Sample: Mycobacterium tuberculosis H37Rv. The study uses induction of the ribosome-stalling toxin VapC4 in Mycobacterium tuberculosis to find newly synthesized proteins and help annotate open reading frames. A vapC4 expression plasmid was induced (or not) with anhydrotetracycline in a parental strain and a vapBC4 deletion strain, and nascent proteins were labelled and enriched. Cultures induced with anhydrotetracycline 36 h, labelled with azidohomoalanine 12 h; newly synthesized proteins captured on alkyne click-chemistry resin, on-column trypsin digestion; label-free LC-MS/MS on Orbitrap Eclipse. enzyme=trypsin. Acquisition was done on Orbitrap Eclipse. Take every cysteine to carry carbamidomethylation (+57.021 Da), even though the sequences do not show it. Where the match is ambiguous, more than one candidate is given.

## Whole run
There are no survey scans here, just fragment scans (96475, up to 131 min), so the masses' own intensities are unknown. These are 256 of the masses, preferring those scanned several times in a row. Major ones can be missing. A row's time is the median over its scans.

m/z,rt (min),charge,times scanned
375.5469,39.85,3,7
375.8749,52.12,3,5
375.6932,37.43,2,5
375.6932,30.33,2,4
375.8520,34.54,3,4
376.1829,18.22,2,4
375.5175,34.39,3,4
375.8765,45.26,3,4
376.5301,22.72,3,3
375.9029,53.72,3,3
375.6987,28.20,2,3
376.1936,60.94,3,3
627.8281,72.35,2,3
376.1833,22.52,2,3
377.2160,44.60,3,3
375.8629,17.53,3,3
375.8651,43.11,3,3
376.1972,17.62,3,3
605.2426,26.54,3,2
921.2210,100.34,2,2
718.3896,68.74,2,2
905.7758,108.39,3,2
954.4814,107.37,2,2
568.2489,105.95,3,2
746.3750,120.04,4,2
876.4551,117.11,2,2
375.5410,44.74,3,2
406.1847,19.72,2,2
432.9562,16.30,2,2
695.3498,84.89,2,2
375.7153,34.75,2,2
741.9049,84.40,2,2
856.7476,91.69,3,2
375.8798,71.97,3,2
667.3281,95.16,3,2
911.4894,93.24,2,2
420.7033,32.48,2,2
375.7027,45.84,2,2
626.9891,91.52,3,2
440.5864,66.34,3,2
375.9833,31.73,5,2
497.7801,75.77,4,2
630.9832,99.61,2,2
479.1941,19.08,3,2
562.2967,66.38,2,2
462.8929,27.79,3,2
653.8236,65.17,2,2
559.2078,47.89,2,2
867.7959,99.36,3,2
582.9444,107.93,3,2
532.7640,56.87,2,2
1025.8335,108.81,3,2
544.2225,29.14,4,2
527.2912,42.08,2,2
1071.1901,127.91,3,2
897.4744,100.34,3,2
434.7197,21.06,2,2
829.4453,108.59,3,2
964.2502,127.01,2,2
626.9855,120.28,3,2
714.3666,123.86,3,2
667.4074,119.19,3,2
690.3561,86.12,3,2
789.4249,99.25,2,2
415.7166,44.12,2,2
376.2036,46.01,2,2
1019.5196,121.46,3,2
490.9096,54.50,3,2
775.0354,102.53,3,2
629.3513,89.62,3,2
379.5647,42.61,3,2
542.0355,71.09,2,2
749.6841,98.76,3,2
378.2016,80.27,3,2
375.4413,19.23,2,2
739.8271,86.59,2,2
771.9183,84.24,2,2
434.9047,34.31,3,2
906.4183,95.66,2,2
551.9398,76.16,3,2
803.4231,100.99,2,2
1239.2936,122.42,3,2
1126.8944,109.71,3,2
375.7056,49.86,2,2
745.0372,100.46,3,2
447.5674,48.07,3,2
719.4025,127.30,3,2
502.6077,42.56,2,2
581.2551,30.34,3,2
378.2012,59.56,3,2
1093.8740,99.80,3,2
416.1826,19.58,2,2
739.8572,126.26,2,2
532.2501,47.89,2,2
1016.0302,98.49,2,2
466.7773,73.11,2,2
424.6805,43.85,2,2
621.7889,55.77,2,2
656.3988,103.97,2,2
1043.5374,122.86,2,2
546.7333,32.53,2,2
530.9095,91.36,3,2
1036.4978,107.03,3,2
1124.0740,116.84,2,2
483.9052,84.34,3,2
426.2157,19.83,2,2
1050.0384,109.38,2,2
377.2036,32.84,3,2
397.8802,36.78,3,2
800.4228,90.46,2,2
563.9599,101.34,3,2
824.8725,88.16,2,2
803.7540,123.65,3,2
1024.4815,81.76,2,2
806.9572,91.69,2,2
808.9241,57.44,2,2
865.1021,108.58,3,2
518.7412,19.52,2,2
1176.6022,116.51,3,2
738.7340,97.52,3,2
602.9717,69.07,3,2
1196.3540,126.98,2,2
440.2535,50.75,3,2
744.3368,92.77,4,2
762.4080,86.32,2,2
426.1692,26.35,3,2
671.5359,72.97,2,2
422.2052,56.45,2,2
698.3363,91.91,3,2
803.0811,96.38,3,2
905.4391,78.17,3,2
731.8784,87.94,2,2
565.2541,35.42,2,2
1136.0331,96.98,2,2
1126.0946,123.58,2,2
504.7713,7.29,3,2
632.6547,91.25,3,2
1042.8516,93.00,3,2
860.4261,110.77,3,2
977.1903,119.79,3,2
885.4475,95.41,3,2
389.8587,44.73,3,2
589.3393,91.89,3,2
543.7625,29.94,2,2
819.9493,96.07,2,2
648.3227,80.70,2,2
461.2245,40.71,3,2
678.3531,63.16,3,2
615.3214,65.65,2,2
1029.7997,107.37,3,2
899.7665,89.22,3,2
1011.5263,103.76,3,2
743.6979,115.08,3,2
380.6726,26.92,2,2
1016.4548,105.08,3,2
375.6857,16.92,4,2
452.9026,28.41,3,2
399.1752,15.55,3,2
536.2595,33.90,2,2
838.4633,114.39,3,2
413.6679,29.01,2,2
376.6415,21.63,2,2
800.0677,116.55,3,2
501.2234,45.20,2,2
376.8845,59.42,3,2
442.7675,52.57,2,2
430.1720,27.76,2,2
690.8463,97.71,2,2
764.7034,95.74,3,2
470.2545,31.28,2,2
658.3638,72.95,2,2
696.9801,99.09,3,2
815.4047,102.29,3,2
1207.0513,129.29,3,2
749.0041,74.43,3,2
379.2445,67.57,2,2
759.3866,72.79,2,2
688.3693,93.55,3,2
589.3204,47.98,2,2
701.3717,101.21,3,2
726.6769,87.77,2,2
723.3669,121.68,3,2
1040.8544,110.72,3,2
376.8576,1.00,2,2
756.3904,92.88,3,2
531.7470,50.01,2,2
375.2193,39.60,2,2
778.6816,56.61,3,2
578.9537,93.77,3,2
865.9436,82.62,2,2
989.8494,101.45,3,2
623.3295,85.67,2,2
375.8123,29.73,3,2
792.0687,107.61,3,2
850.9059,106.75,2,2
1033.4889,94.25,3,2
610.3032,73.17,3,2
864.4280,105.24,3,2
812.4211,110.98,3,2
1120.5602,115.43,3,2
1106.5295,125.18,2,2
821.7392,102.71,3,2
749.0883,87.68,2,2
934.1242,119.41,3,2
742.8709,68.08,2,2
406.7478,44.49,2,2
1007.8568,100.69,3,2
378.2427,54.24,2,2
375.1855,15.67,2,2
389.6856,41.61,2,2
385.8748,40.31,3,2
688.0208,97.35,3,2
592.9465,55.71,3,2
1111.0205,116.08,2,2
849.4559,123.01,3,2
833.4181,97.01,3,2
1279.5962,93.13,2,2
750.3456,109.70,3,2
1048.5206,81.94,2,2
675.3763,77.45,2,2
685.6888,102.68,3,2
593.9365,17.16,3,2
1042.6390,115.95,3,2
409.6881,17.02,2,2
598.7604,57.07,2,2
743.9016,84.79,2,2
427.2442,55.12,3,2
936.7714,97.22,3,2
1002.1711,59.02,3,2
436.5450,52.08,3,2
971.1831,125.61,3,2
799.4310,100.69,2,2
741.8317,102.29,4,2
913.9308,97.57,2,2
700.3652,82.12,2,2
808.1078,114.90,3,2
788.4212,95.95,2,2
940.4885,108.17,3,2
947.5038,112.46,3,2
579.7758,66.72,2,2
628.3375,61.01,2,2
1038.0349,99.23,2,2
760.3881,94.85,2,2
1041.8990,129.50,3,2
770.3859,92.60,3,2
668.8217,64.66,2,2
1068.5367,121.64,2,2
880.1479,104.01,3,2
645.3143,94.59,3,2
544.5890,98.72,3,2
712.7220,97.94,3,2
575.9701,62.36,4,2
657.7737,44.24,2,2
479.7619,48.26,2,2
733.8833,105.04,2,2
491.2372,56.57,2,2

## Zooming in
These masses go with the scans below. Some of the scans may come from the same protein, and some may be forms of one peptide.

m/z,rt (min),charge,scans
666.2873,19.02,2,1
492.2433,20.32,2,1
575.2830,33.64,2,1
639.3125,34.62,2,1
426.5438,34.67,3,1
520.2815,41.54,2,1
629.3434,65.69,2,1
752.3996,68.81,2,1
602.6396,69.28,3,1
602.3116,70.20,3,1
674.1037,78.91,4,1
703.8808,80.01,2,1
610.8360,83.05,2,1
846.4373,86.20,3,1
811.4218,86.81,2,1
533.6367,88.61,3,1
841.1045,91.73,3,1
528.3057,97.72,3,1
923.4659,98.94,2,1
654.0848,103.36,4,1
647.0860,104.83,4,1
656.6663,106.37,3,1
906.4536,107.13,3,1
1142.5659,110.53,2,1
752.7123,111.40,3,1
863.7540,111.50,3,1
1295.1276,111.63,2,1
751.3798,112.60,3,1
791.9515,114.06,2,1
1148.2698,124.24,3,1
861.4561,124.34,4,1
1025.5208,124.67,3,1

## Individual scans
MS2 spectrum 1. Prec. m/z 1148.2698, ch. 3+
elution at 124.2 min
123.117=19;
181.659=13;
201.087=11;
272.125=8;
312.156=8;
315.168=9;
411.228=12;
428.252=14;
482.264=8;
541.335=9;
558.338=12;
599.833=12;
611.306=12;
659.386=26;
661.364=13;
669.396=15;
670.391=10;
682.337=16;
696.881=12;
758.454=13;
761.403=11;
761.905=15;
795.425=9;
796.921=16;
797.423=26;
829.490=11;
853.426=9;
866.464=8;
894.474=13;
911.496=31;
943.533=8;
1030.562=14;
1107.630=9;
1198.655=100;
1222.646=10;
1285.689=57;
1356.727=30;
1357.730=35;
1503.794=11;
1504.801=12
Ion assignments: {"558.338": "y_5", "659.386": "y_6", "758.454": "y_7", "829.490": "y_8", "943.533": "y_9", "1030.562": "y_10", "1198.655": "y_12", "599.833": "y_12^2", "1285.689": "y_13", "1356.727": "y_14", "1503.794": "y_15", "315.168": "b_3", "428.252": "b_4", "541.335": "b_5", "669.396": "b_6", "911.496": "b_9", "1222.646": "b_12", "411.228": "b_4-17", "894.474": "b_9-17", "201.087": "int(AE)", "272.125": "int(AEA)", "312.156": "int(PVD)", "482.264": "int(PVDVA)", "611.306": "int(PVDVAE)", "1357.730": "y_14+i", "1504.801": "y_15+i"}
What it could be:
1. LNSLLQGGQPVDVAEAIAYFASPASNAVTGNVIR (prob. 99%)
Source protein: 3-oxoacyl-[acyl-carrier-protein] reductase [NADH] (fabG4, I6Y778)

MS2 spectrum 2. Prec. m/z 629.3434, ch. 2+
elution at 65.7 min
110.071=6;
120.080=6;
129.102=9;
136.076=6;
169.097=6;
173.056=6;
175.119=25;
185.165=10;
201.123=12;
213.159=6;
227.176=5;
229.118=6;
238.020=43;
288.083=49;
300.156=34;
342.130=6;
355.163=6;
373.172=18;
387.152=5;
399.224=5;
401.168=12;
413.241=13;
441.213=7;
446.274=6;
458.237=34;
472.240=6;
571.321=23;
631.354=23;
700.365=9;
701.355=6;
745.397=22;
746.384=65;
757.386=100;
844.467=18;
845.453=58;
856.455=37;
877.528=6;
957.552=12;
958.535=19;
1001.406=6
Ion assignments: {"175.119": "y_1", "446.274": "y_4", "631.354": "y_6", "746.384": "y_7", "845.453": "y_8", "958.535": "y_9", "300.156": "b_3", "413.241": "b_4"}
What it could be:
1. ADILVN(+0.98)NAGITR (prob. 98%)
Source protein: 3-oxoacyl-[acyl-carrier-protein] reductase [NADH] (fabG4, I6Y778)

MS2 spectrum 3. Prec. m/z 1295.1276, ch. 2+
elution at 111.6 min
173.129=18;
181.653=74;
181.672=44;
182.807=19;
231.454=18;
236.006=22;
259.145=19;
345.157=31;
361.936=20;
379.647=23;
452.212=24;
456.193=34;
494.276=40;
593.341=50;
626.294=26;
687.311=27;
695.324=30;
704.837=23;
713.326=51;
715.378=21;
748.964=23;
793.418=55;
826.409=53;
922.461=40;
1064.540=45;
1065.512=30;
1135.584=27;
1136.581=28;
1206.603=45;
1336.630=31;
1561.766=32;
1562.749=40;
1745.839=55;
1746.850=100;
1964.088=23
Ion assignments: {"494.276": "y_4", "593.341": "y_5", "793.418": "y_7", "922.461": "y_8", "1064.540": "y_10", "1135.584": "y_11", "1206.603": "y_12", "1561.766": "y_15", "1745.839": "y_17", "259.145": "y_2-17", "713.326": "b_7-18", "826.409": "b_8-18", "173.129": "a_2", "345.157": "int(TWG)", "1136.581": "y_11+i", "1746.850": "y_17+i"}
What it could be:
1. TVGETWGLPSPEEAAAAEAEVFATR (prob. 90%)
Source protein: ESX-1 secretion-associated protein EspD (espD, P9WJD5)

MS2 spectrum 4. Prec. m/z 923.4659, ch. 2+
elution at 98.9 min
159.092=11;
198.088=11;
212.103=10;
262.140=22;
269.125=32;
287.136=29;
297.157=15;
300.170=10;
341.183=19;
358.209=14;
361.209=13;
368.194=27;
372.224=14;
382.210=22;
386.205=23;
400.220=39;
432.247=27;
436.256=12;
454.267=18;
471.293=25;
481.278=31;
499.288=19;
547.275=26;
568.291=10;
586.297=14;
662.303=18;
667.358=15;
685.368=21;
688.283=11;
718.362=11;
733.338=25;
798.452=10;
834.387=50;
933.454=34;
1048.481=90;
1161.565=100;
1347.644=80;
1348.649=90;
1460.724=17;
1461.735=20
Ion assignments: {"262.140": "y_2", "361.209": "y_3", "432.247": "y_4", "547.275": "y_5", "662.303": "y_6", "733.338": "y_7", "834.387": "y_8", "933.454": "y_9", "1048.481": "y_10", "1161.565": "y_11", "1347.644": "y_12", "1460.724": "y_13", "386.205": "b_5", "499.288": "b_6", "685.368": "b_7", "798.452": "b_8", "297.157": "b_4-18", "368.194": "b_5-18", "481.278": "b_6-18", "667.358": "b_7-18", "358.209": "a_5", "471.293": "a_6", "287.136": "int(GGTA)", "300.170": "int(LW)", "159.092": "immonium W", "1348.649": "y_12+i", "1461.735": "y_13+i"}
What it could be:
1. VGGTALWLDVTADDAVDK (prob. 99%)
Source protein: 3-oxoacyl-[acyl-carrier-protein] reductase [NADH] (fabG4, I6Y778)

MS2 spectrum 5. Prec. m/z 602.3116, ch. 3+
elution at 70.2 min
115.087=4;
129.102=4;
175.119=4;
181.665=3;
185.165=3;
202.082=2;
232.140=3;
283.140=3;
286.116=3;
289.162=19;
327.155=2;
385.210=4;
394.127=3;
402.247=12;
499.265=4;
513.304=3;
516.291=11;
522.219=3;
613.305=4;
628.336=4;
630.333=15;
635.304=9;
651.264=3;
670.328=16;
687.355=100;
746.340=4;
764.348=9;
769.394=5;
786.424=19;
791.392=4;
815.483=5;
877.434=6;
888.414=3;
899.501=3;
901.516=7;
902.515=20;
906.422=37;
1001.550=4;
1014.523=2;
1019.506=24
Ion assignments: {"175.119": "y_1", "232.140": "y_2", "289.162": "y_3", "402.247": "y_4", "516.291": "y_5", "630.333": "y_6", "687.355": "y_7", "786.424": "y_8", "899.501": "y_9", "385.210": "b_4", "513.304": "b_5", "628.336": "b_6", "791.392": "b_7", "906.422": "b_8", "1019.506": "b_9", "499.265": "y_5-17", "613.305": "y_6-17", "670.328": "y_7-17", "769.394": "y_8-17", "888.414": "b_8-18", "115.087": "a_2", "286.116": "int(GNN)", "394.127": "int(DYD)", "522.219": "int(KDYD)"}
What it could be:
1. AALEKDYDLVGNNLGGR (prob. 99%)
Source protein: 3-oxoacyl-[acyl-carrier-protein] reductase [NADH] (fabG4, I6Y778)

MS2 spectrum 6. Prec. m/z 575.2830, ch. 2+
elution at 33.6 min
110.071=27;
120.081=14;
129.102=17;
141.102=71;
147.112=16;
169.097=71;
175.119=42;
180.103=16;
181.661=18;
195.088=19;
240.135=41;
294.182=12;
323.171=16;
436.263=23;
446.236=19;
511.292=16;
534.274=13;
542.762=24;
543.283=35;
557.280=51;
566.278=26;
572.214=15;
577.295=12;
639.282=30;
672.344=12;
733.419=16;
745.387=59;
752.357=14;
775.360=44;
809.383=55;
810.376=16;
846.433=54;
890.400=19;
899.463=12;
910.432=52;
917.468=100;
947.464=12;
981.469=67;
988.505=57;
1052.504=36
Ion assignments: {"175.119": "y_1", "639.282": "y_5", "752.357": "y_6", "809.383": "y_7", "910.432": "y_8", "981.469": "y_9", "1052.504": "y_10", "169.097": "b_2", "240.135": "b_3", "511.292": "b_6", "446.236": "y_4-64", "745.387": "y_7-64", "846.433": "y_8-64", "917.468": "y_9-64", "988.505": "y_10-64", "323.171": "b_4-18", "141.102": "a_2", "543.283": "precursor-64^2", "566.278": "precursor-18^2"}
What it could be:
1. PAATGLESTM(+15.99)R (prob. 99%)
Source protein: 3-oxoacyl-[acyl-carrier-protein] reductase [NADH] (fabG4, I6Y778)

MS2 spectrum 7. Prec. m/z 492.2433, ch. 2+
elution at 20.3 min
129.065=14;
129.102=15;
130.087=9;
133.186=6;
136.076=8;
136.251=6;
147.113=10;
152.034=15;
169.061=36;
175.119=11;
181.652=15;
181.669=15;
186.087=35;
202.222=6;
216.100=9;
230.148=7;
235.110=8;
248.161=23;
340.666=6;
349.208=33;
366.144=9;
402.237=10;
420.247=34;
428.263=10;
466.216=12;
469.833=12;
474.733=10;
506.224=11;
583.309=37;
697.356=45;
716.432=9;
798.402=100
Ion assignments: {"147.113": "y_1", "248.161": "y_2", "349.208": "y_3", "420.247": "y_4", "583.309": "y_5", "697.356": "y_6", "798.402": "y_7", "186.087": "b_2", "129.102": "y_1-18", "130.087": "y_1-17", "230.148": "y_2-18", "402.237": "y_4-18", "340.666": "y_6-17^2", "169.061": "b_2-17", "216.100": "int(TN)", "235.110": "int(YA)", "136.076": "immonium Y"}
What it could be:
1. GQTNYATTK (prob. 99%)
Source protein: 3-oxoacyl-[acyl-carrier-protein] reductase [NADH] (fabG4, I6Y778)

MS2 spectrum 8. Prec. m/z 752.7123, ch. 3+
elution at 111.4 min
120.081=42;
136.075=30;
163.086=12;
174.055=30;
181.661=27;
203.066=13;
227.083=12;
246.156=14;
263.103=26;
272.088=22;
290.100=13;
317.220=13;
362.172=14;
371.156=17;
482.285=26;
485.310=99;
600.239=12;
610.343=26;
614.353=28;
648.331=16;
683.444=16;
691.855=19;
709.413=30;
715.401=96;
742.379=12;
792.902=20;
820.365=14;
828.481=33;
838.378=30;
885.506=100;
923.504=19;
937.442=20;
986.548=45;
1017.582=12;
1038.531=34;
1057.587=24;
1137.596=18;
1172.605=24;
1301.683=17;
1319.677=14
Ion assignments: {"317.220": "y_3", "485.310": "y_5", "614.353": "y_6", "715.401": "y_7", "828.481": "y_8", "885.506": "y_9", "986.548": "y_10", "1057.587": "y_11", "1172.605": "y_12", "1319.677": "y_13", "838.378": "b_8", "937.442": "b_9", "1301.683": "y_13-18", "820.365": "b_8-18", "163.086": "a_1", "203.066": "int(DS)", "263.103": "int(FD)", "362.172": "int(VFD)", "120.081": "immonium F"}
What it could be:
1. W(+3.99)ADSFGGLVFDATGITEPAGLK (prob. 85%)
Source protein: 3-oxoacyl-[acyl-carrier-protein] reductase [NADH] (fabG4, I6Y778)

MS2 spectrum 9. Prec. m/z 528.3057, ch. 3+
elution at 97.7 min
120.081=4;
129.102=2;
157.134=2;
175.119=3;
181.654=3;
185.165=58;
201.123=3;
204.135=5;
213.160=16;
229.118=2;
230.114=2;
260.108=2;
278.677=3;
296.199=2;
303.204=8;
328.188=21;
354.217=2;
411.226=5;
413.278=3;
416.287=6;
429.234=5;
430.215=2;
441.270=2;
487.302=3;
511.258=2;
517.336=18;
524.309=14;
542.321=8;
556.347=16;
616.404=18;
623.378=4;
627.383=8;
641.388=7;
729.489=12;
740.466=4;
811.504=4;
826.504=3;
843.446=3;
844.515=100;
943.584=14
Ion assignments: {"556.347": "y_6", "278.677": "y_6^2", "627.383": "y_7", "740.466": "y_8", "811.504": "y_9", "260.108": "b_3", "430.215": "b_5", "843.446": "b_9", "129.102": "y_1-18", "201.123": "y_2-17"}
What it could be:
1. AGMIGITQALAPGLAAK (prob. 90%)
Source protein: 3-oxoacyl-[acyl-carrier-protein] reductase [NADH] (fabG4, I6Y778)
Looks chimeric with: LVDLVTLVGK (2+), giving y_2 204.135, b_2 213.160, y_3 303.204, b_3 328.188, y_4 416.287, b_4 441.270, y_5 517.336, y_6 616.404, b_6 641.388, y_7 729.489, y_8 844.515, y_9 943.584

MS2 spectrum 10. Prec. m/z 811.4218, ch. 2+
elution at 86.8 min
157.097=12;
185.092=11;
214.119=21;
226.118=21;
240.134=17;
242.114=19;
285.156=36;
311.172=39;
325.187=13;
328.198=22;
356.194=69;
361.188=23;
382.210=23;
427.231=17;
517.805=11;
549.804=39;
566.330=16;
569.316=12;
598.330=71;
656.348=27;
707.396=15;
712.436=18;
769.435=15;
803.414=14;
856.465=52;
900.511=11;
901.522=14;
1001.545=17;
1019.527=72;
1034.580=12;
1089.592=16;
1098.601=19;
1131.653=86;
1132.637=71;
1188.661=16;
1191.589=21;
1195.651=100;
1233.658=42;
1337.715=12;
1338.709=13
Ion assignments: {"569.316": "y_5", "656.348": "y_6", "769.435": "y_7", "856.465": "y_8", "1019.527": "y_9", "1233.658": "y_11", "185.092": "b_2", "242.114": "b_3", "157.097": "a_2", "214.119": "a_3"}
What it could be:
1. SPGFTLYSLSGHVTR (prob. 90%)
Source protein: NADH-quinone oxidoreductase subunit F (nuoF, P9WIV7)
Looks chimeric with: AAAAAAPPPLDVM(+15.99)AALR (2+), giving b_4 285.156, b_5 356.194, b_6 427.231, y_9 1001.545, y_10 1098.601, y_11 1195.651

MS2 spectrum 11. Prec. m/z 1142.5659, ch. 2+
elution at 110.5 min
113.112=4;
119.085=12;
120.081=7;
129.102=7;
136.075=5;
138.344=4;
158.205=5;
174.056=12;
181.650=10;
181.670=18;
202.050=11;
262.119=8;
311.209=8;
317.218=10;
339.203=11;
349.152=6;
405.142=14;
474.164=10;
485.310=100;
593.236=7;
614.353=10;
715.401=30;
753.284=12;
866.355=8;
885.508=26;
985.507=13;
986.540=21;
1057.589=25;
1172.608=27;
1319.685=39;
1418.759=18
Relative to scan 8, the neutral mass is about 28.00 Da heavier. The peaks in common include that scan's y_5, y_6, y_7, y_9, y_10, y_11, y_12 and y_13.
Ion assignments: {"317.218": "y_3", "485.310": "y_5", "614.353": "y_6", "715.401": "y_7", "885.508": "y_9", "986.540": "y_10", "1057.589": "y_11", "1172.608": "y_12", "1319.685": "y_13", "1418.759": "y_14", "405.142": "b_3", "753.284": "b_7", "866.355": "b_8", "129.102": "y_1-18", "474.164": "b_4-18", "262.119": "a_2", "339.203": "int(PAGL)", "349.152": "int(SFGG)", "120.081": "immonium F"}
What it could be:
1. W(+31.99)ADSFGGLVFDATGITEPAGLK (prob. 90%)
Source protein: 3-oxoacyl-[acyl-carrier-protein] reductase [NADH] (fabG4, I6Y778)

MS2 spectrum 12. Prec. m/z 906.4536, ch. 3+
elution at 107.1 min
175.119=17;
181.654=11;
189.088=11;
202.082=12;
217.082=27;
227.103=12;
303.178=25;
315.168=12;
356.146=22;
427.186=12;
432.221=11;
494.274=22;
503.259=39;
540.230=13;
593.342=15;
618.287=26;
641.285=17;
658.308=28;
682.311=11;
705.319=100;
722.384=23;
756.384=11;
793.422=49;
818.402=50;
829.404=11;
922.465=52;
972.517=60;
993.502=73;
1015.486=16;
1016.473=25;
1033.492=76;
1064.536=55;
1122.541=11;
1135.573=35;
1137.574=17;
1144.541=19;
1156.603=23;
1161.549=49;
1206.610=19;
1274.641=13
Against scan 3, this peptide measures about 128.10 Da heavier. Shared peaks include scan 3's y_4, y_5, y_7, y_8, y_10, y_11 and y_12.
Ion assignments: {"175.119": "y_1", "494.274": "y_4", "593.342": "y_5", "722.384": "y_6", "793.422": "y_7", "922.465": "y_8", "993.502": "y_9", "1064.536": "y_10", "1135.573": "y_11", "1206.610": "y_12", "972.517": "b_9", "1156.603": "b_11", "818.402": "b_16-18^2", "227.103": "int(PE)", "356.146": "int(PEE)", "427.186": "int(PEEA)", "540.230": "int(PSPEE)"}
What it could be:
1. KTVGETWGLPSPEEAAAAEAEVFATR (prob. 90%)
Source protein: ESX-1 secretion-associated protein EspD (espD, P9WJD5)

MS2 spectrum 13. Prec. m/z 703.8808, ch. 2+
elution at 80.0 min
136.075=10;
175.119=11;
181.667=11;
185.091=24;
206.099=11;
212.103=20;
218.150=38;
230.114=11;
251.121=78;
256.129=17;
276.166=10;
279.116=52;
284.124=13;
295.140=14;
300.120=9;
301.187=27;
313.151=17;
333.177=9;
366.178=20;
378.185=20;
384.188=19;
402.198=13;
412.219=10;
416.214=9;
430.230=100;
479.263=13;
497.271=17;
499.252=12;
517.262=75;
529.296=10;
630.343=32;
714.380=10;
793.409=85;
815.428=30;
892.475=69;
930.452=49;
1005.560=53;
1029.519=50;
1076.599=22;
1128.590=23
Ion assignments: {"218.150": "y_2", "333.177": "y_3", "430.230": "y_4", "517.262": "y_5", "630.343": "y_6", "793.409": "y_7", "892.475": "y_8", "1005.560": "y_9", "1076.599": "y_10", "230.114": "b_3", "402.198": "b_5", "412.219": "y_4-18", "499.252": "y_5-18", "212.103": "b_3-18", "313.151": "b_4-18", "384.188": "b_5-18", "497.271": "b_6-18", "185.091": "int(SP)", "284.124": "int(PDA)", "300.120": "int(SPD)", "136.075": "immonium Y"}
What it could be:
1. GATTALVYLSPDAK (prob. 99%)
Source protein: 3-oxoacyl-[acyl-carrier-protein] reductase [NADH] (fabG4, I6Y778)

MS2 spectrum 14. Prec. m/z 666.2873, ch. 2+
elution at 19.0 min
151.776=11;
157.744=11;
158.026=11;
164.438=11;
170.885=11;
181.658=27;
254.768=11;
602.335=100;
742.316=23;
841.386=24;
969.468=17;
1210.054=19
Ion assignments: {"742.316": "y_6", "841.386": "y_7"}
What it could be:
1. M(+15.99)SQQVDADEHR (prob. 60%)
Source protein: ESX-1 secretion-associated protein EspD (espD, P9WJD5), if the peptide is right

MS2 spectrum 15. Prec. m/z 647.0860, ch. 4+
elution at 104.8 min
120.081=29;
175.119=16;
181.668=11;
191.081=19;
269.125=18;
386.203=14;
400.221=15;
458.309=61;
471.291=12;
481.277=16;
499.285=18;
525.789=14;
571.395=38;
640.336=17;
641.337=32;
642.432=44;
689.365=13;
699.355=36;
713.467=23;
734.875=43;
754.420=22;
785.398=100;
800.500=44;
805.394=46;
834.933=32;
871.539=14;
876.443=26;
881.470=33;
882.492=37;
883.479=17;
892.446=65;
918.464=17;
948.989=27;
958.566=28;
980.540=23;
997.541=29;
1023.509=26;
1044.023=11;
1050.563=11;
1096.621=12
Ion assignments: {"175.119": "y_1", "641.337": "y_5", "754.420": "y_6", "997.541": "y_8", "1096.621": "y_9", "699.355": "y_12^2", "734.875": "y_13^2", "785.398": "y_14^2", "834.933": "y_15^2", "892.446": "y_16^2", "948.989": "y_17^2", "1044.023": "y_18^2", "386.203": "b_5", "499.285": "b_6", "689.365": "b_7", "481.277": "b_6-18", "471.291": "a_6"}
What it could be:
1. VGGTALW(+3.99)LDVTADDAVDKISEHLR (prob. 90%)
Source protein: 3-oxoacyl-[acyl-carrier-protein] reductase [NADH] (fabG4, I6Y778)

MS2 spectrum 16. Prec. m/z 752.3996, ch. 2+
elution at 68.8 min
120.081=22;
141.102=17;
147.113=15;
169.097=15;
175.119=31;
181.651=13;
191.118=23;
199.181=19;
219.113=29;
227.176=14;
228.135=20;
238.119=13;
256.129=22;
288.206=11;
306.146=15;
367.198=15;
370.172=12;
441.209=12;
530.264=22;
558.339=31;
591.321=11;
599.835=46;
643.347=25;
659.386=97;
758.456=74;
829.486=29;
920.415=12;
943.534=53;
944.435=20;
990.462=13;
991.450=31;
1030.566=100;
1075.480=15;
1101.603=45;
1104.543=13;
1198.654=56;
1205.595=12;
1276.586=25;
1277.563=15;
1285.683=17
Compared with scan 1, this peptide measures about 1939.00 Da lighter. Recurring here: that scan's y_6, y_7, y_8, y_9, y_10, y_12, y_12^2 and y_13.
Ion assignments: {"175.119": "y_1", "288.206": "y_2", "558.339": "y_5", "659.386": "y_6", "758.456": "y_7", "829.486": "y_8", "943.534": "y_9", "1030.566": "y_10", "1101.603": "y_11", "1198.654": "y_12", "599.835": "y_12^2", "1285.683": "y_13", "643.347": "y_13^2", "219.113": "b_2", "306.146": "b_3", "591.321": "y_12-17^2", "191.118": "a_2", "141.102": "int(PA-28)", "169.097": "int(PA)", "238.119": "int(ASP-18)", "256.129": "int(ASP)", "370.172": "int(PASN)", "441.209": "int(PASNA)", "120.081": "immonium F"}
What it could be:
1. FASPASNAVTGNVIR (prob. 99%)
Source protein: 3-oxoacyl-[acyl-carrier-protein] reductase [NADH] (fabG4, I6Y778)

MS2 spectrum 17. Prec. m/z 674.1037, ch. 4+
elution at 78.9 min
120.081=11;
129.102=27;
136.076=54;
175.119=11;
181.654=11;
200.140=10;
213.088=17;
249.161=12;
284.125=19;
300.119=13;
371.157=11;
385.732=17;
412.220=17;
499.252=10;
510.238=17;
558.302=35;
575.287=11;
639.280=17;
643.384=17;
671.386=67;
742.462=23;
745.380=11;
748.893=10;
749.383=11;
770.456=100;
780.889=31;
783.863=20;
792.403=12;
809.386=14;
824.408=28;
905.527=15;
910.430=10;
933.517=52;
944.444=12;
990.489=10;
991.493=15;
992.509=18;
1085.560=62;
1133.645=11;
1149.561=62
Against scan 6, this peptide measures about 1543.83 Da heavier. The peaks in common include scan 6's y_1, y_5, y_7 and y_8.
Ion assignments: {"175.119": "y_1", "510.238": "y_4", "639.280": "y_5", "809.386": "y_7", "910.430": "y_8", "1149.561": "y_11", "575.287": "y_11^2", "780.889": "y_15^2", "824.408": "y_16^2", "558.302": "b_6", "671.386": "b_7", "770.456": "b_8", "385.732": "b_8^2", "933.517": "b_9", "1133.645": "b_11", "1085.560": "y_11-64", "748.893": "y_15-64^2", "792.403": "y_16-64^2", "742.462": "a_8", "905.527": "a_9", "200.140": "int(AK)", "213.088": "int(PD)", "284.125": "int(PDA)", "300.119": "int(SPD)", "371.157": "int(SPDA)", "412.220": "int(PDAK)", "136.076": "immonium Y"}
What it could be:
1. RGATTALVYLSPDAKPAATGLESTM(+15.99)R (prob. 90%)
Source protein: 3-oxoacyl-[acyl-carrier-protein] reductase [NADH] (fabG4, I6Y778)

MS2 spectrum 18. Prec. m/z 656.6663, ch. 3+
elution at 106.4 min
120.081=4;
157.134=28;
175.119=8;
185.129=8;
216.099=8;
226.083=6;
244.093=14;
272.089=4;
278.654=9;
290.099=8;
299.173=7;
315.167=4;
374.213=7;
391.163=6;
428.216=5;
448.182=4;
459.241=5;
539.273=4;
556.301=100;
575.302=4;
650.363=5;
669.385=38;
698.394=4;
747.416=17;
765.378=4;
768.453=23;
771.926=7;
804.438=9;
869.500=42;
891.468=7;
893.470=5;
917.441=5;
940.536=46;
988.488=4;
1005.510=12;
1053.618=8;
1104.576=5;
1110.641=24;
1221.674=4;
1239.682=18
Ion assignments: {"175.119": "y_1", "650.363": "y_6", "747.416": "y_7", "374.213": "y_7^2", "804.438": "y_8", "891.468": "y_9", "1005.510": "y_10", "1104.576": "y_11", "290.099": "b_3", "988.488": "y_10-17", "272.089": "b_3-18", "120.081": "immonium F"}
What it could be:
1. SSDLFSQVVNSGPGSFLAR (prob. 90%)
Source protein: 3-oxoacyl-[acyl-carrier-protein] reductase [NADH] (fabG4, I6Y778)
Looks chimeric with: ALNEFGVEGLATVIPFHR (3+), giving b_2 185.129, b_3 299.173, b_4 428.216, y_4 556.301, y_5 669.385, y_6 768.453, y_7 869.500, b_9 917.441, y_8 940.536, y_9 1053.618, y_10 1110.641, y_11 1239.682

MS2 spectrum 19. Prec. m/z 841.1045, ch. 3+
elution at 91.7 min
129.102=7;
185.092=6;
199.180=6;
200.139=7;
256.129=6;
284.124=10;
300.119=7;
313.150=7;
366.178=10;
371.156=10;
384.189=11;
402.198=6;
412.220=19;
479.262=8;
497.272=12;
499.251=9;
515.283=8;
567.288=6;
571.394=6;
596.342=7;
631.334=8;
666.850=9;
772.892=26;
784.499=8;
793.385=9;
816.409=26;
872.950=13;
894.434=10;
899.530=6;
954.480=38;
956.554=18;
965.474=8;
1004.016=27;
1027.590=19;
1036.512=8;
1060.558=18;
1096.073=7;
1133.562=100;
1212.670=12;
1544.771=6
Ion assignments: {"793.385": "y_7", "894.434": "y_8", "965.474": "y_9", "1036.512": "y_10", "1133.562": "y_11", "567.288": "y_11^2", "631.334": "y_12^2", "666.850": "y_13^2", "1544.771": "y_15", "772.892": "y_15^2", "816.409": "y_16^2", "872.950": "y_17^2", "954.480": "y_18^2", "1004.016": "y_19^2", "1060.558": "y_20^2", "1096.073": "y_21^2", "402.198": "b_5", "515.283": "b_6", "313.150": "b_4-18", "384.189": "b_5-18", "497.272": "b_6-18", "596.342": "b_7-18", "185.092": "int(SP)", "200.139": "int(AK)", "284.124": "int(PDA)", "300.119": "int(SPD)", "371.156": "int(SPDA)", "412.220": "int(PDAK)"}
What it could be:
1. GATTALVYLSPDAKPAATGLESTMR (prob. 99%)
Source protein: 3-oxoacyl-[acyl-carrier-protein] reductase [NADH] (fabG4, I6Y778)
Looks chimeric with: LLDQGQAGDNVGLLLR (2+), giving y_5 571.394, y_8 899.530, y_9 956.554, y_10 1027.590, y_12 1212.670

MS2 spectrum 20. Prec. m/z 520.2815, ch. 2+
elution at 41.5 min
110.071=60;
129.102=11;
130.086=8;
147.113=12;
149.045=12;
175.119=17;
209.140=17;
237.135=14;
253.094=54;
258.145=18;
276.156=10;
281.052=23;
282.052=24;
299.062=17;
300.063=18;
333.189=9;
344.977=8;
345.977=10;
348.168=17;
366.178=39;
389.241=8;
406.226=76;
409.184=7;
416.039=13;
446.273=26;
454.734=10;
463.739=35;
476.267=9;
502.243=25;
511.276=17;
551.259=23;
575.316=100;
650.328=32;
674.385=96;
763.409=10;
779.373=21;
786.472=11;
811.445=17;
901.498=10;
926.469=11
Ion assignments: {"175.119": "y_1", "333.189": "y_3", "446.273": "y_4", "575.316": "y_5", "674.385": "y_6", "811.445": "y_7", "406.226": "y_7^2", "926.469": "y_8", "463.739": "y_8^2", "366.178": "b_3", "454.734": "y_8-18^2", "348.168": "b_3-18", "511.276": "precursor-18^2", "209.140": "int(HV-28)", "237.135": "int(HV)", "110.071": "immonium H"}
What it could be:
1. IDHVELSAR (prob. 99%)
Source protein: ESX-1 secretion-associated protein EspD (espD, P9WJD5)
Looks chimeric with: HDGVAAVIEK (2+), giving y_1 147.113, b_2 253.094, y_2 276.156, y_3 389.241, b_4 409.184, b_6 551.259, b_7 650.328, b_8 763.409, y_8 786.472, y_9 901.498

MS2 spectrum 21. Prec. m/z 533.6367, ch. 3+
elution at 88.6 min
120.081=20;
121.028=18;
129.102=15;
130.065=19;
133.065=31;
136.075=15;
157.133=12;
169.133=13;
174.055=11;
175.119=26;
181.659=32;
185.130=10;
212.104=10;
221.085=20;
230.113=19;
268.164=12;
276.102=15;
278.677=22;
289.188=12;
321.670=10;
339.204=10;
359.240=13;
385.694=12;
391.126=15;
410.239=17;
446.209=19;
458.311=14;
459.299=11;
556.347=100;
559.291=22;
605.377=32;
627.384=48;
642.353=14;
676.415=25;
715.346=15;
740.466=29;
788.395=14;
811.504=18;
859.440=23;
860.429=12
Compared with scan 9, this peptide measures about 15.99 Da heavier. The peaks in common include that scan's y_6, y_6^2, y_7, y_8 and y_9. Shifted by that mass: that scan's b_3 to 276.102, b_5 to 446.209, b_9 to 859.440.
Ion assignments: {"289.188": "y_3", "459.299": "y_5", "556.347": "y_6", "278.677": "y_6^2", "627.384": "y_7", "740.466": "y_8", "811.504": "y_9", "276.102": "b_3", "446.209": "b_5", "559.291": "b_6", "788.395": "b_8", "859.440": "b_9", "129.102": "y_1-18", "212.104": "b_3-64", "157.133": "int(AL-28)", "185.130": "int(AL)", "230.113": "int(TQ)", "268.164": "int(PGL)", "339.204": "int(LAPG)", "410.239": "int(PGLAA)"}
What it could be:
1. AGM(+15.99)IGITQALAPGLAAK (prob. 99%)
Source protein: 3-oxoacyl-[acyl-carrier-protein] reductase [NADH] (fabG4, I6Y778)

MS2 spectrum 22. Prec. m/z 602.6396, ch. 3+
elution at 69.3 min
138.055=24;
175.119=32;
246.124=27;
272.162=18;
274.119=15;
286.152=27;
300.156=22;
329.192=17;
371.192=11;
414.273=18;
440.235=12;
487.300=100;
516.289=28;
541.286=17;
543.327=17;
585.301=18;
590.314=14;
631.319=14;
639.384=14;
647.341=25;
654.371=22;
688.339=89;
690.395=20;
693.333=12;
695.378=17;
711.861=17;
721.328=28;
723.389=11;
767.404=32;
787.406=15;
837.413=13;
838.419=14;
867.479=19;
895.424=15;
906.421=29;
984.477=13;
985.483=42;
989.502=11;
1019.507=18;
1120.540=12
Compared with scan 5, this peptide measures about 0.98 Da heavier. The peaks in common include scan 5's b_8, b_9, y_1 and y_5. Shifted by that mass: scan 5's y_6 to 631.319, y_7 to 688.339, y_8 to 787.406.
Ion assignments: {"175.119": "y_1", "516.289": "y_5", "631.319": "y_6", "688.339": "y_7", "787.406": "y_8", "906.421": "b_8", "1019.507": "b_9"}
What it could be:
1. AALEKDYDLVGN(+0.98)NLGGR (prob. 85%)
Source protein: 3-oxoacyl-[acyl-carrier-protein] reductase [NADH] (fabG4, I6Y778)

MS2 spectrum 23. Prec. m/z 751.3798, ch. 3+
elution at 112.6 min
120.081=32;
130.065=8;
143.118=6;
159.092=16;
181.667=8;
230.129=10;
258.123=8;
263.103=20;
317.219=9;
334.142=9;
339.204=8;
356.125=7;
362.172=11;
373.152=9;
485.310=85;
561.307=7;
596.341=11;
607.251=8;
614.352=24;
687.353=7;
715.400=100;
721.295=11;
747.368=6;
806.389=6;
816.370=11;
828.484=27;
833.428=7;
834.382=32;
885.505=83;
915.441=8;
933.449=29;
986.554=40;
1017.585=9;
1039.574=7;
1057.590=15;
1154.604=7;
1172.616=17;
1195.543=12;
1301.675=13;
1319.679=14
Compared with scan 8, the neutral mass is about 4.00 Da lighter. The peaks in common include scan 8's y_6, y_7, y_8, y_9, y_10, y_11, y_12 and y_13. Moved by the same mass: scan 8's b_8 to 834.382, b_9 to 933.449.
Ion assignments: {"317.219": "y_3", "485.310": "y_5", "614.352": "y_6", "715.400": "y_7", "828.484": "y_8", "885.505": "y_9", "986.554": "y_10", "1057.590": "y_11", "1172.616": "y_12", "1319.679": "y_13", "258.123": "b_2", "373.152": "b_3", "607.251": "b_5", "721.295": "b_7", "834.382": "b_8", "933.449": "b_9", "1195.543": "b_11", "596.341": "y_6-18", "1039.574": "y_11-18", "1154.604": "y_12-18", "1301.675": "y_13-18", "816.370": "b_8-18", "915.441": "b_9-18", "230.129": "a_2", "806.389": "a_8", "263.103": "int(FD)", "334.142": "int(FDA)", "339.204": "int(PAGL)", "362.172": "int(VFD)", "120.081": "immonium F", "159.092": "immonium W"}
What it could be:
1. WADSFGGLVFDATGITEPAGLK (prob. 99%)
Source protein: 3-oxoacyl-[acyl-carrier-protein] reductase [NADH] (fabG4, I6Y778)

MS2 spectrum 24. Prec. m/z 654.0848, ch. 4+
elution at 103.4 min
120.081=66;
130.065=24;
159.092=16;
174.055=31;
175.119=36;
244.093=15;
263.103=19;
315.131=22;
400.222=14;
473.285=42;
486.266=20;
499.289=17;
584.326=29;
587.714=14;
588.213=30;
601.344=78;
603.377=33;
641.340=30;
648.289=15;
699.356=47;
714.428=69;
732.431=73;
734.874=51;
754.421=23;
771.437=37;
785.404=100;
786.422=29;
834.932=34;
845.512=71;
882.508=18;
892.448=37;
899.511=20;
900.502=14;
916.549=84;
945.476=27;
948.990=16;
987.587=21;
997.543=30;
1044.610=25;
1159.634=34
Relative to scan 15, the neutral mass is about 28.00 Da heavier. Recurring here: that scan's y_6, y_8, y_12^2, y_13^2, y_14^2, y_15^2, y_16^2 and y_17^2.
Ion assignments: {"175.119": "y_1", "641.340": "y_5", "754.421": "y_6", "882.508": "y_7", "997.543": "y_8", "584.326": "y_10^2", "699.356": "y_12^2", "734.874": "y_13^2", "785.404": "y_14^2", "834.932": "y_15^2", "892.448": "y_16^2", "948.990": "y_17^2", "499.289": "b_6", "945.476": "b_9", "159.092": "immonium W"}
What it could be:
1. VGGTALW(+31.99)LDVTADDAVDKISEHLR (prob. 90%)
Source protein: 3-oxoacyl-[acyl-carrier-protein] reductase [NADH] (fabG4, I6Y778)

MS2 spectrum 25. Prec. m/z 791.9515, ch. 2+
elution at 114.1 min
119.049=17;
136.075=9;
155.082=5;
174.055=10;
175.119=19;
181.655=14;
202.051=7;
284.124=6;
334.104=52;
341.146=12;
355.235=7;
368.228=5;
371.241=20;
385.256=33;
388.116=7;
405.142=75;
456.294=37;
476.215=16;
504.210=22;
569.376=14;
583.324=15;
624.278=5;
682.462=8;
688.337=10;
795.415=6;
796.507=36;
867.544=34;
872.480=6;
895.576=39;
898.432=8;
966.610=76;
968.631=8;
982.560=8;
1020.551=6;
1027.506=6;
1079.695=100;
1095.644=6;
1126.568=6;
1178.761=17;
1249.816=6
Ion assignments: {"175.119": "y_1", "385.256": "y_3", "456.294": "y_4", "569.376": "y_5", "682.462": "y_6", "796.507": "y_7", "895.576": "y_8", "966.610": "y_9", "1079.695": "y_10", "1178.761": "y_11", "334.104": "b_2", "405.142": "b_3", "504.210": "b_4", "688.337": "b_6", "368.228": "y_3-17", "476.215": "a_4", "355.235": "int(AVLA)"}
What it could be:
1. W(+31.99)DAVLAVNLLAPLR (prob. 90%)
Source protein: 3-oxoacyl-[acyl-carrier-protein] reductase [NADH] (fabG4, I6Y778)

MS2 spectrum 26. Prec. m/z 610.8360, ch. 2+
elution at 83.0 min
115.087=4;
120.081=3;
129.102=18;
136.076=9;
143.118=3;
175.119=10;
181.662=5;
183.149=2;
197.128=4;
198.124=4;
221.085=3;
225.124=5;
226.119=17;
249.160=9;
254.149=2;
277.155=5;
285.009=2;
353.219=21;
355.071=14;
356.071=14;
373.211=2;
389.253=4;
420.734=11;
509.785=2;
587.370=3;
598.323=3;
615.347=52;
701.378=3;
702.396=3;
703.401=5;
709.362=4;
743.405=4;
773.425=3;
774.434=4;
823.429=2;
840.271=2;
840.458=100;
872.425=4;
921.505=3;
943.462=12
Ion assignments: {"175.119": "y_1", "389.253": "y_3", "615.347": "y_5", "743.405": "y_6", "840.458": "y_7", "420.734": "y_7^2", "225.124": "b_2", "598.323": "y_5-17", "823.429": "y_7-17", "197.128": "a_2", "254.149": "a_3", "198.124": "int(PQ-28)", "226.119": "int(PQ)"}
What it could be:
1. (-17.03)-QLGVPQPETLR (prob. 99%)
Source protein: 3-oxoacyl-[acyl-carrier-protein] reductase [NADH] (fabG4, I6Y778)

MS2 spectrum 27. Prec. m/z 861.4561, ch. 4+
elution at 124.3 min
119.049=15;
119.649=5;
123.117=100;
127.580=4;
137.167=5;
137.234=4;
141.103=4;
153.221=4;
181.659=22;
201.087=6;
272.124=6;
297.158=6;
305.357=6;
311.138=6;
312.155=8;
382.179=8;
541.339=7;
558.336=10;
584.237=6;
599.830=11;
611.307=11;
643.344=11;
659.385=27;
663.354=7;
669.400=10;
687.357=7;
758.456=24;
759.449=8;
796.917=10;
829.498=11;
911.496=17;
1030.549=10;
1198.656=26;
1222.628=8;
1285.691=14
Same neutral mass as scan 1, at another charge and at about the same time. The peaks in common include scan 1's y_5, y_6, y_7, y_8, y_10, y_12, y_12^2 and y_13.
Ion assignments: {"558.336": "y_5", "659.385": "y_6", "758.456": "y_7", "829.498": "y_8", "1030.549": "y_10", "1198.656": "y_12", "599.830": "y_12^2", "1285.691": "y_13", "643.344": "y_13^2", "541.339": "b_5", "669.400": "b_6", "911.496": "b_9", "1222.628": "b_12", "297.158": "b_3-18", "201.087": "int(AE)", "272.124": "int(AEA)", "311.138": "int(YF)", "312.155": "int(PVD)", "382.179": "int(AYF)", "611.307": "int(PVDVAE)"}
What it could be:
1. LNSLLQGGQPVDVAEAIAYFASPASNAVTGNVIR (prob. 90%)
Source protein: 3-oxoacyl-[acyl-carrier-protein] reductase [NADH] (fabG4, I6Y778)

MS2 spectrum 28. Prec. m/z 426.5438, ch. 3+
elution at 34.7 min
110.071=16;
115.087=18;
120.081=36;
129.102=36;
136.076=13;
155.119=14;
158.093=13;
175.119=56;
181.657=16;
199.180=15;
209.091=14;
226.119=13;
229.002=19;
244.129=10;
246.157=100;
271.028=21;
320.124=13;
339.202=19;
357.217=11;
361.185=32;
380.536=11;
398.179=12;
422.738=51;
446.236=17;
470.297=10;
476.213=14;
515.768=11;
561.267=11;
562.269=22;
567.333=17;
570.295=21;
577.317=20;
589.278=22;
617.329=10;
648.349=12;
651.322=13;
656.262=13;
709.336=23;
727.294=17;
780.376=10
Ion assignments: {"175.119": "y_1", "246.157": "y_2", "361.185": "y_3", "476.213": "y_4", "244.129": "b_2", "357.217": "b_3", "470.297": "b_4", "158.093": "y_1-17", "226.119": "b_2-18", "339.202": "b_3-18"}
What it could be:
1. DKLLANM(+15.99)DDAR (prob. 99%)
Source protein: 3-oxoacyl-[acyl-carrier-protein] reductase [NADH] (fabG4, I6Y778)

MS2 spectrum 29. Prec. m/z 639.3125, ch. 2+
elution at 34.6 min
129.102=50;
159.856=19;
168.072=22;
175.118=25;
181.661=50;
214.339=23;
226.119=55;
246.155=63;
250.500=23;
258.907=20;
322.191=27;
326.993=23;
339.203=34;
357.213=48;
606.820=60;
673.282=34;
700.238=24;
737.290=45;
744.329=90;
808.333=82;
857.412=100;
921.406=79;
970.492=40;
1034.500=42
The same neutral mass as scan 28, in a different charge state and at about the same time. Recurring here: scan 28's b_3, y_1 and y_2.
Ion assignments: {"175.118": "y_1", "246.155": "y_2", "737.290": "y_6", "808.333": "y_7", "921.406": "y_8", "1034.500": "y_9", "357.213": "b_3", "744.329": "y_7-64", "857.412": "y_8-64", "970.492": "y_9-64", "226.119": "b_2-18", "339.203": "b_3-18"}
What it could be:
1. DKLLANM(+15.99)DDAR (prob. 99%)
Source protein: 3-oxoacyl-[acyl-carrier-protein] reductase [NADH] (fabG4, I6Y778)

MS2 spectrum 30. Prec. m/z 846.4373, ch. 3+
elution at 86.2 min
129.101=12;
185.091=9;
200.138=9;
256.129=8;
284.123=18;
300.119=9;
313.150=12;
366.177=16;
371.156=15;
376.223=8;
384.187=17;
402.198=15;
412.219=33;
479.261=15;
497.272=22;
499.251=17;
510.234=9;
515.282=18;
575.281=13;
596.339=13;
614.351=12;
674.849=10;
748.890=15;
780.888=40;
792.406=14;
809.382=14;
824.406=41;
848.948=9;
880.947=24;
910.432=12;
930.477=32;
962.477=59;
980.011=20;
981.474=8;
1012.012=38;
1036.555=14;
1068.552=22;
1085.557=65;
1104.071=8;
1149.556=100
Against scan 19, the neutral mass is about 16.00 Da heavier. Shared peaks include scan 19's b_5 and b_6. Shifted by that mass, divided by the ion's charge: scan 19's y_7 to 809.382, y_8 to 910.432, y_9 to 981.474, y_11 to 1149.556, y_11^2 to 575.281.
Ion assignments: {"510.234": "y_4", "809.382": "y_7", "910.432": "y_8", "981.474": "y_9", "1149.556": "y_11", "575.281": "y_11^2", "674.849": "y_13^2", "780.888": "y_15^2", "824.406": "y_16^2", "880.947": "y_17^2", "962.477": "y_18^2", "1012.012": "y_19^2", "1068.552": "y_20^2", "1104.071": "y_21^2", "402.198": "b_5", "515.282": "b_6", "614.351": "b_7", "1085.557": "y_11-64", "748.890": "y_15-64^2", "792.406": "y_16-64^2", "848.948": "y_17-64^2", "930.477": "y_18-64^2", "980.011": "y_19-64^2", "1036.555": "y_20-64^2", "313.150": "b_4-18", "384.187": "b_5-18", "497.272": "b_6-18", "596.339": "b_7-18", "185.091": "int(SP)", "200.138": "int(AK)", "284.123": "int(PDA)", "300.119": "int(SPD)", "371.156": "int(SPDA)", "376.223": "int(LVY)", "412.219": "int(PDAK)"}
What it could be:
1. GATTALVYLSPDAKPAATGLESTM(+15.99)R (prob. 99%)
Source protein: 3-oxoacyl-[acyl-carrier-protein] reductase [NADH] (fabG4, I6Y778)

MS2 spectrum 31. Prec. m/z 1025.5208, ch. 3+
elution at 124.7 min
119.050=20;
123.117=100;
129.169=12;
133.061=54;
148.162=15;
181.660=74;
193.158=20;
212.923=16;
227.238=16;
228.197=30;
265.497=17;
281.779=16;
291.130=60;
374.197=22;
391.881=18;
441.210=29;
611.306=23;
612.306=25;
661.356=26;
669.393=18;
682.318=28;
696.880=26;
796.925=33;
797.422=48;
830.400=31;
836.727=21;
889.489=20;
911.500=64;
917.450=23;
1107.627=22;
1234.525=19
Against scan 1, this peptide measures about 368.25 Da lighter. The peaks in common include scan 1's b_6 and b_9. Moved by the same mass: that scan's y_6 to 291.130 (y_3 here), y_12 to 830.400 (y_9 here).
Ion assignments: {"133.061": "y_1", "291.130": "y_3", "830.400": "y_9", "669.393": "b_6", "911.500": "b_9", "1107.627": "b_11", "441.210": "int(PASNA)", "611.306": "int(PVDVAE)"}
What it could be:
1. LNSLLQGGQPVDVAEAIAYFASPASNAVTGN (prob. 60%)
Source protein: 3-oxoacyl-[acyl-carrier-protein] reductase [NADH] (fabG4, I6Y778), if the peptide is right

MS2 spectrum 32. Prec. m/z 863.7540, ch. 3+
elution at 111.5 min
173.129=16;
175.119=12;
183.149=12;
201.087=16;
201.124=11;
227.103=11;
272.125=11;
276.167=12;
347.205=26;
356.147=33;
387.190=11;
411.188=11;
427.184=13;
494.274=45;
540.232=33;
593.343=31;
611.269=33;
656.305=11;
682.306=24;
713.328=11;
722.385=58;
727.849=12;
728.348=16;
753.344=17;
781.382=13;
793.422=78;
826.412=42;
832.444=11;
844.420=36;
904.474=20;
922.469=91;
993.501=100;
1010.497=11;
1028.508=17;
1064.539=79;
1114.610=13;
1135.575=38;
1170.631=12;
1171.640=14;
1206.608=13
Same neutral mass as scan 3, at another charge and at about the same time. Recurring here: that scan's y_4, y_5, y_7, y_8, y_10, y_11 and y_12.
Ion assignments: {"175.119": "y_1", "276.167": "y_2", "347.205": "y_3", "494.274": "y_4", "593.343": "y_5", "722.385": "y_6", "793.422": "y_7", "922.469": "y_8", "993.501": "y_9", "1064.539": "y_10", "1135.575": "y_11", "1206.608": "y_12", "781.382": "y_15^2", "201.124": "b_2", "387.190": "b_4", "844.420": "b_8", "1028.508": "b_10", "656.305": "b_6-18", "713.328": "b_7-18", "826.412": "b_8-18", "1010.497": "b_10-18", "173.129": "a_2", "201.087": "int(EA)", "227.103": "int(PE)", "272.125": "int(EAA)", "356.147": "int(PEE)", "411.188": "int(PSPE)", "427.184": "int(PEEA)", "540.232": "int(PSPEE)", "611.269": "int(PSPEEA)"}
What it could be:
1. TVGETWGLPSPEEAAAAEAEVFATR (prob. 99%)
Source protein: ESX-1 secretion-associated protein EspD (espD, P9WJD5)

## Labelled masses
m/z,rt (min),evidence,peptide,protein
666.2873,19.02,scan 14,M(+15.99)SQQVDADEHR (uncertain),"espD, if the peptide is right"
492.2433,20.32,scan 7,GQTNYATTK,fabG4
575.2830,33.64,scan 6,PAATGLESTM(+15.99)R,fabG4
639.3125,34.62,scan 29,DKLLANM(+15.99)DDAR,fabG4
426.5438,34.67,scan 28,DKLLANM(+15.99)DDAR,fabG4
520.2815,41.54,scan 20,IDHVELSAR,espD
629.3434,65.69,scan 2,ADILVN(+0.98)NAGITR,fabG4
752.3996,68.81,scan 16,FASPASNAVTGNVIR,fabG4
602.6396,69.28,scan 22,AALEKDYDLVGN(+0.98)NLGGR,fabG4
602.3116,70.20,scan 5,AALEKDYDLVGNNLGGR,fabG4
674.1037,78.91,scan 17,RGATTALVYLSPDAKPAATGLESTM(+15.99)R,fabG4
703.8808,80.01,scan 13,GATTALVYLSPDAK,fabG4
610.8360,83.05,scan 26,(-17.03)-QLGVPQPETLR,fabG4
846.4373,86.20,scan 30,GATTALVYLSPDAKPAATGLESTM(+15.99)R,fabG4
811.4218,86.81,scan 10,SPGFTLYSLSGHVTR,nuoF
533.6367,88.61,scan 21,AGM(+15.99)IGITQALAPGLAAK,fabG4
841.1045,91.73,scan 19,GATTALVYLSPDAKPAATGLESTMR,fabG4
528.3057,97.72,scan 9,AGMIGITQALAPGLAAK,fabG4
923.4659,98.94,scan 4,VGGTALWLDVTADDAVDK,fabG4
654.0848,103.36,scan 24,VGGTALW(+31.99)LDVTADDAVDKISEHLR,fabG4
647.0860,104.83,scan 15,VGGTALW(+3.99)LDVTADDAVDKISEHLR,fabG4
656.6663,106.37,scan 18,SSDLFSQVVNSGPGSFLAR,fabG4
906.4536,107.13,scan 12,KTVGETWGLPSPEEAAAAEAEVFATR,espD
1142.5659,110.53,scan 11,W(+31.99)ADSFGGLVFDATGITEPAGLK,fabG4
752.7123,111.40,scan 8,W(+3.99)ADSFGGLVFDATGITEPAGLK,fabG4
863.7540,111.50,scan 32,TVGETWGLPSPEEAAAAEAEVFATR,espD
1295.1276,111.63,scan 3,TVGETWGLPSPEEAAAAEAEVFATR,espD
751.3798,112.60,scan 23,WADSFGGLVFDATGITEPAGLK,fabG4
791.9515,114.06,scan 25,W(+31.99)DAVLAVNLLAPLR,fabG4
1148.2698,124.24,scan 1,LNSLLQGGQPVDVAEAIAYFASPASNAVTGNVIR,fabG4
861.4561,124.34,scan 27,LNSLLQGGQPVDVAEAIAYFASPASNAVTGNVIR,fabG4
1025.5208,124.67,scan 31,LNSLLQGGQPVDVAEAIAYFASPASNAVTGN (uncertain),"fabG4, if the peptide is right"

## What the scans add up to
- Scans 1, 2, 4, 5, 6, 7, 8, 9, 11, 13, 15, 16, 17, 18, 19, 21, 22, 23, 24, 25, 26, 27, 28, 29 and 30: 17 peptides of 3-oxoacyl-[acyl-carrier-protein] reductase [NADH] (fabG4, I6Y778). These scans cover residues 6-35, 62-100, 154-179, 259-282, 289-325, 356-381 and 412-445 of its 454 residues. Scan 31 may belong here too.
- Scans 3, 12, 20 and 32: 3 peptides of ESX-1 secretion-associated protein EspD (espD, P9WJD5). These scans cover residues 84-92 and 144-169 of its 184 residues. Scan 14 may belong here too.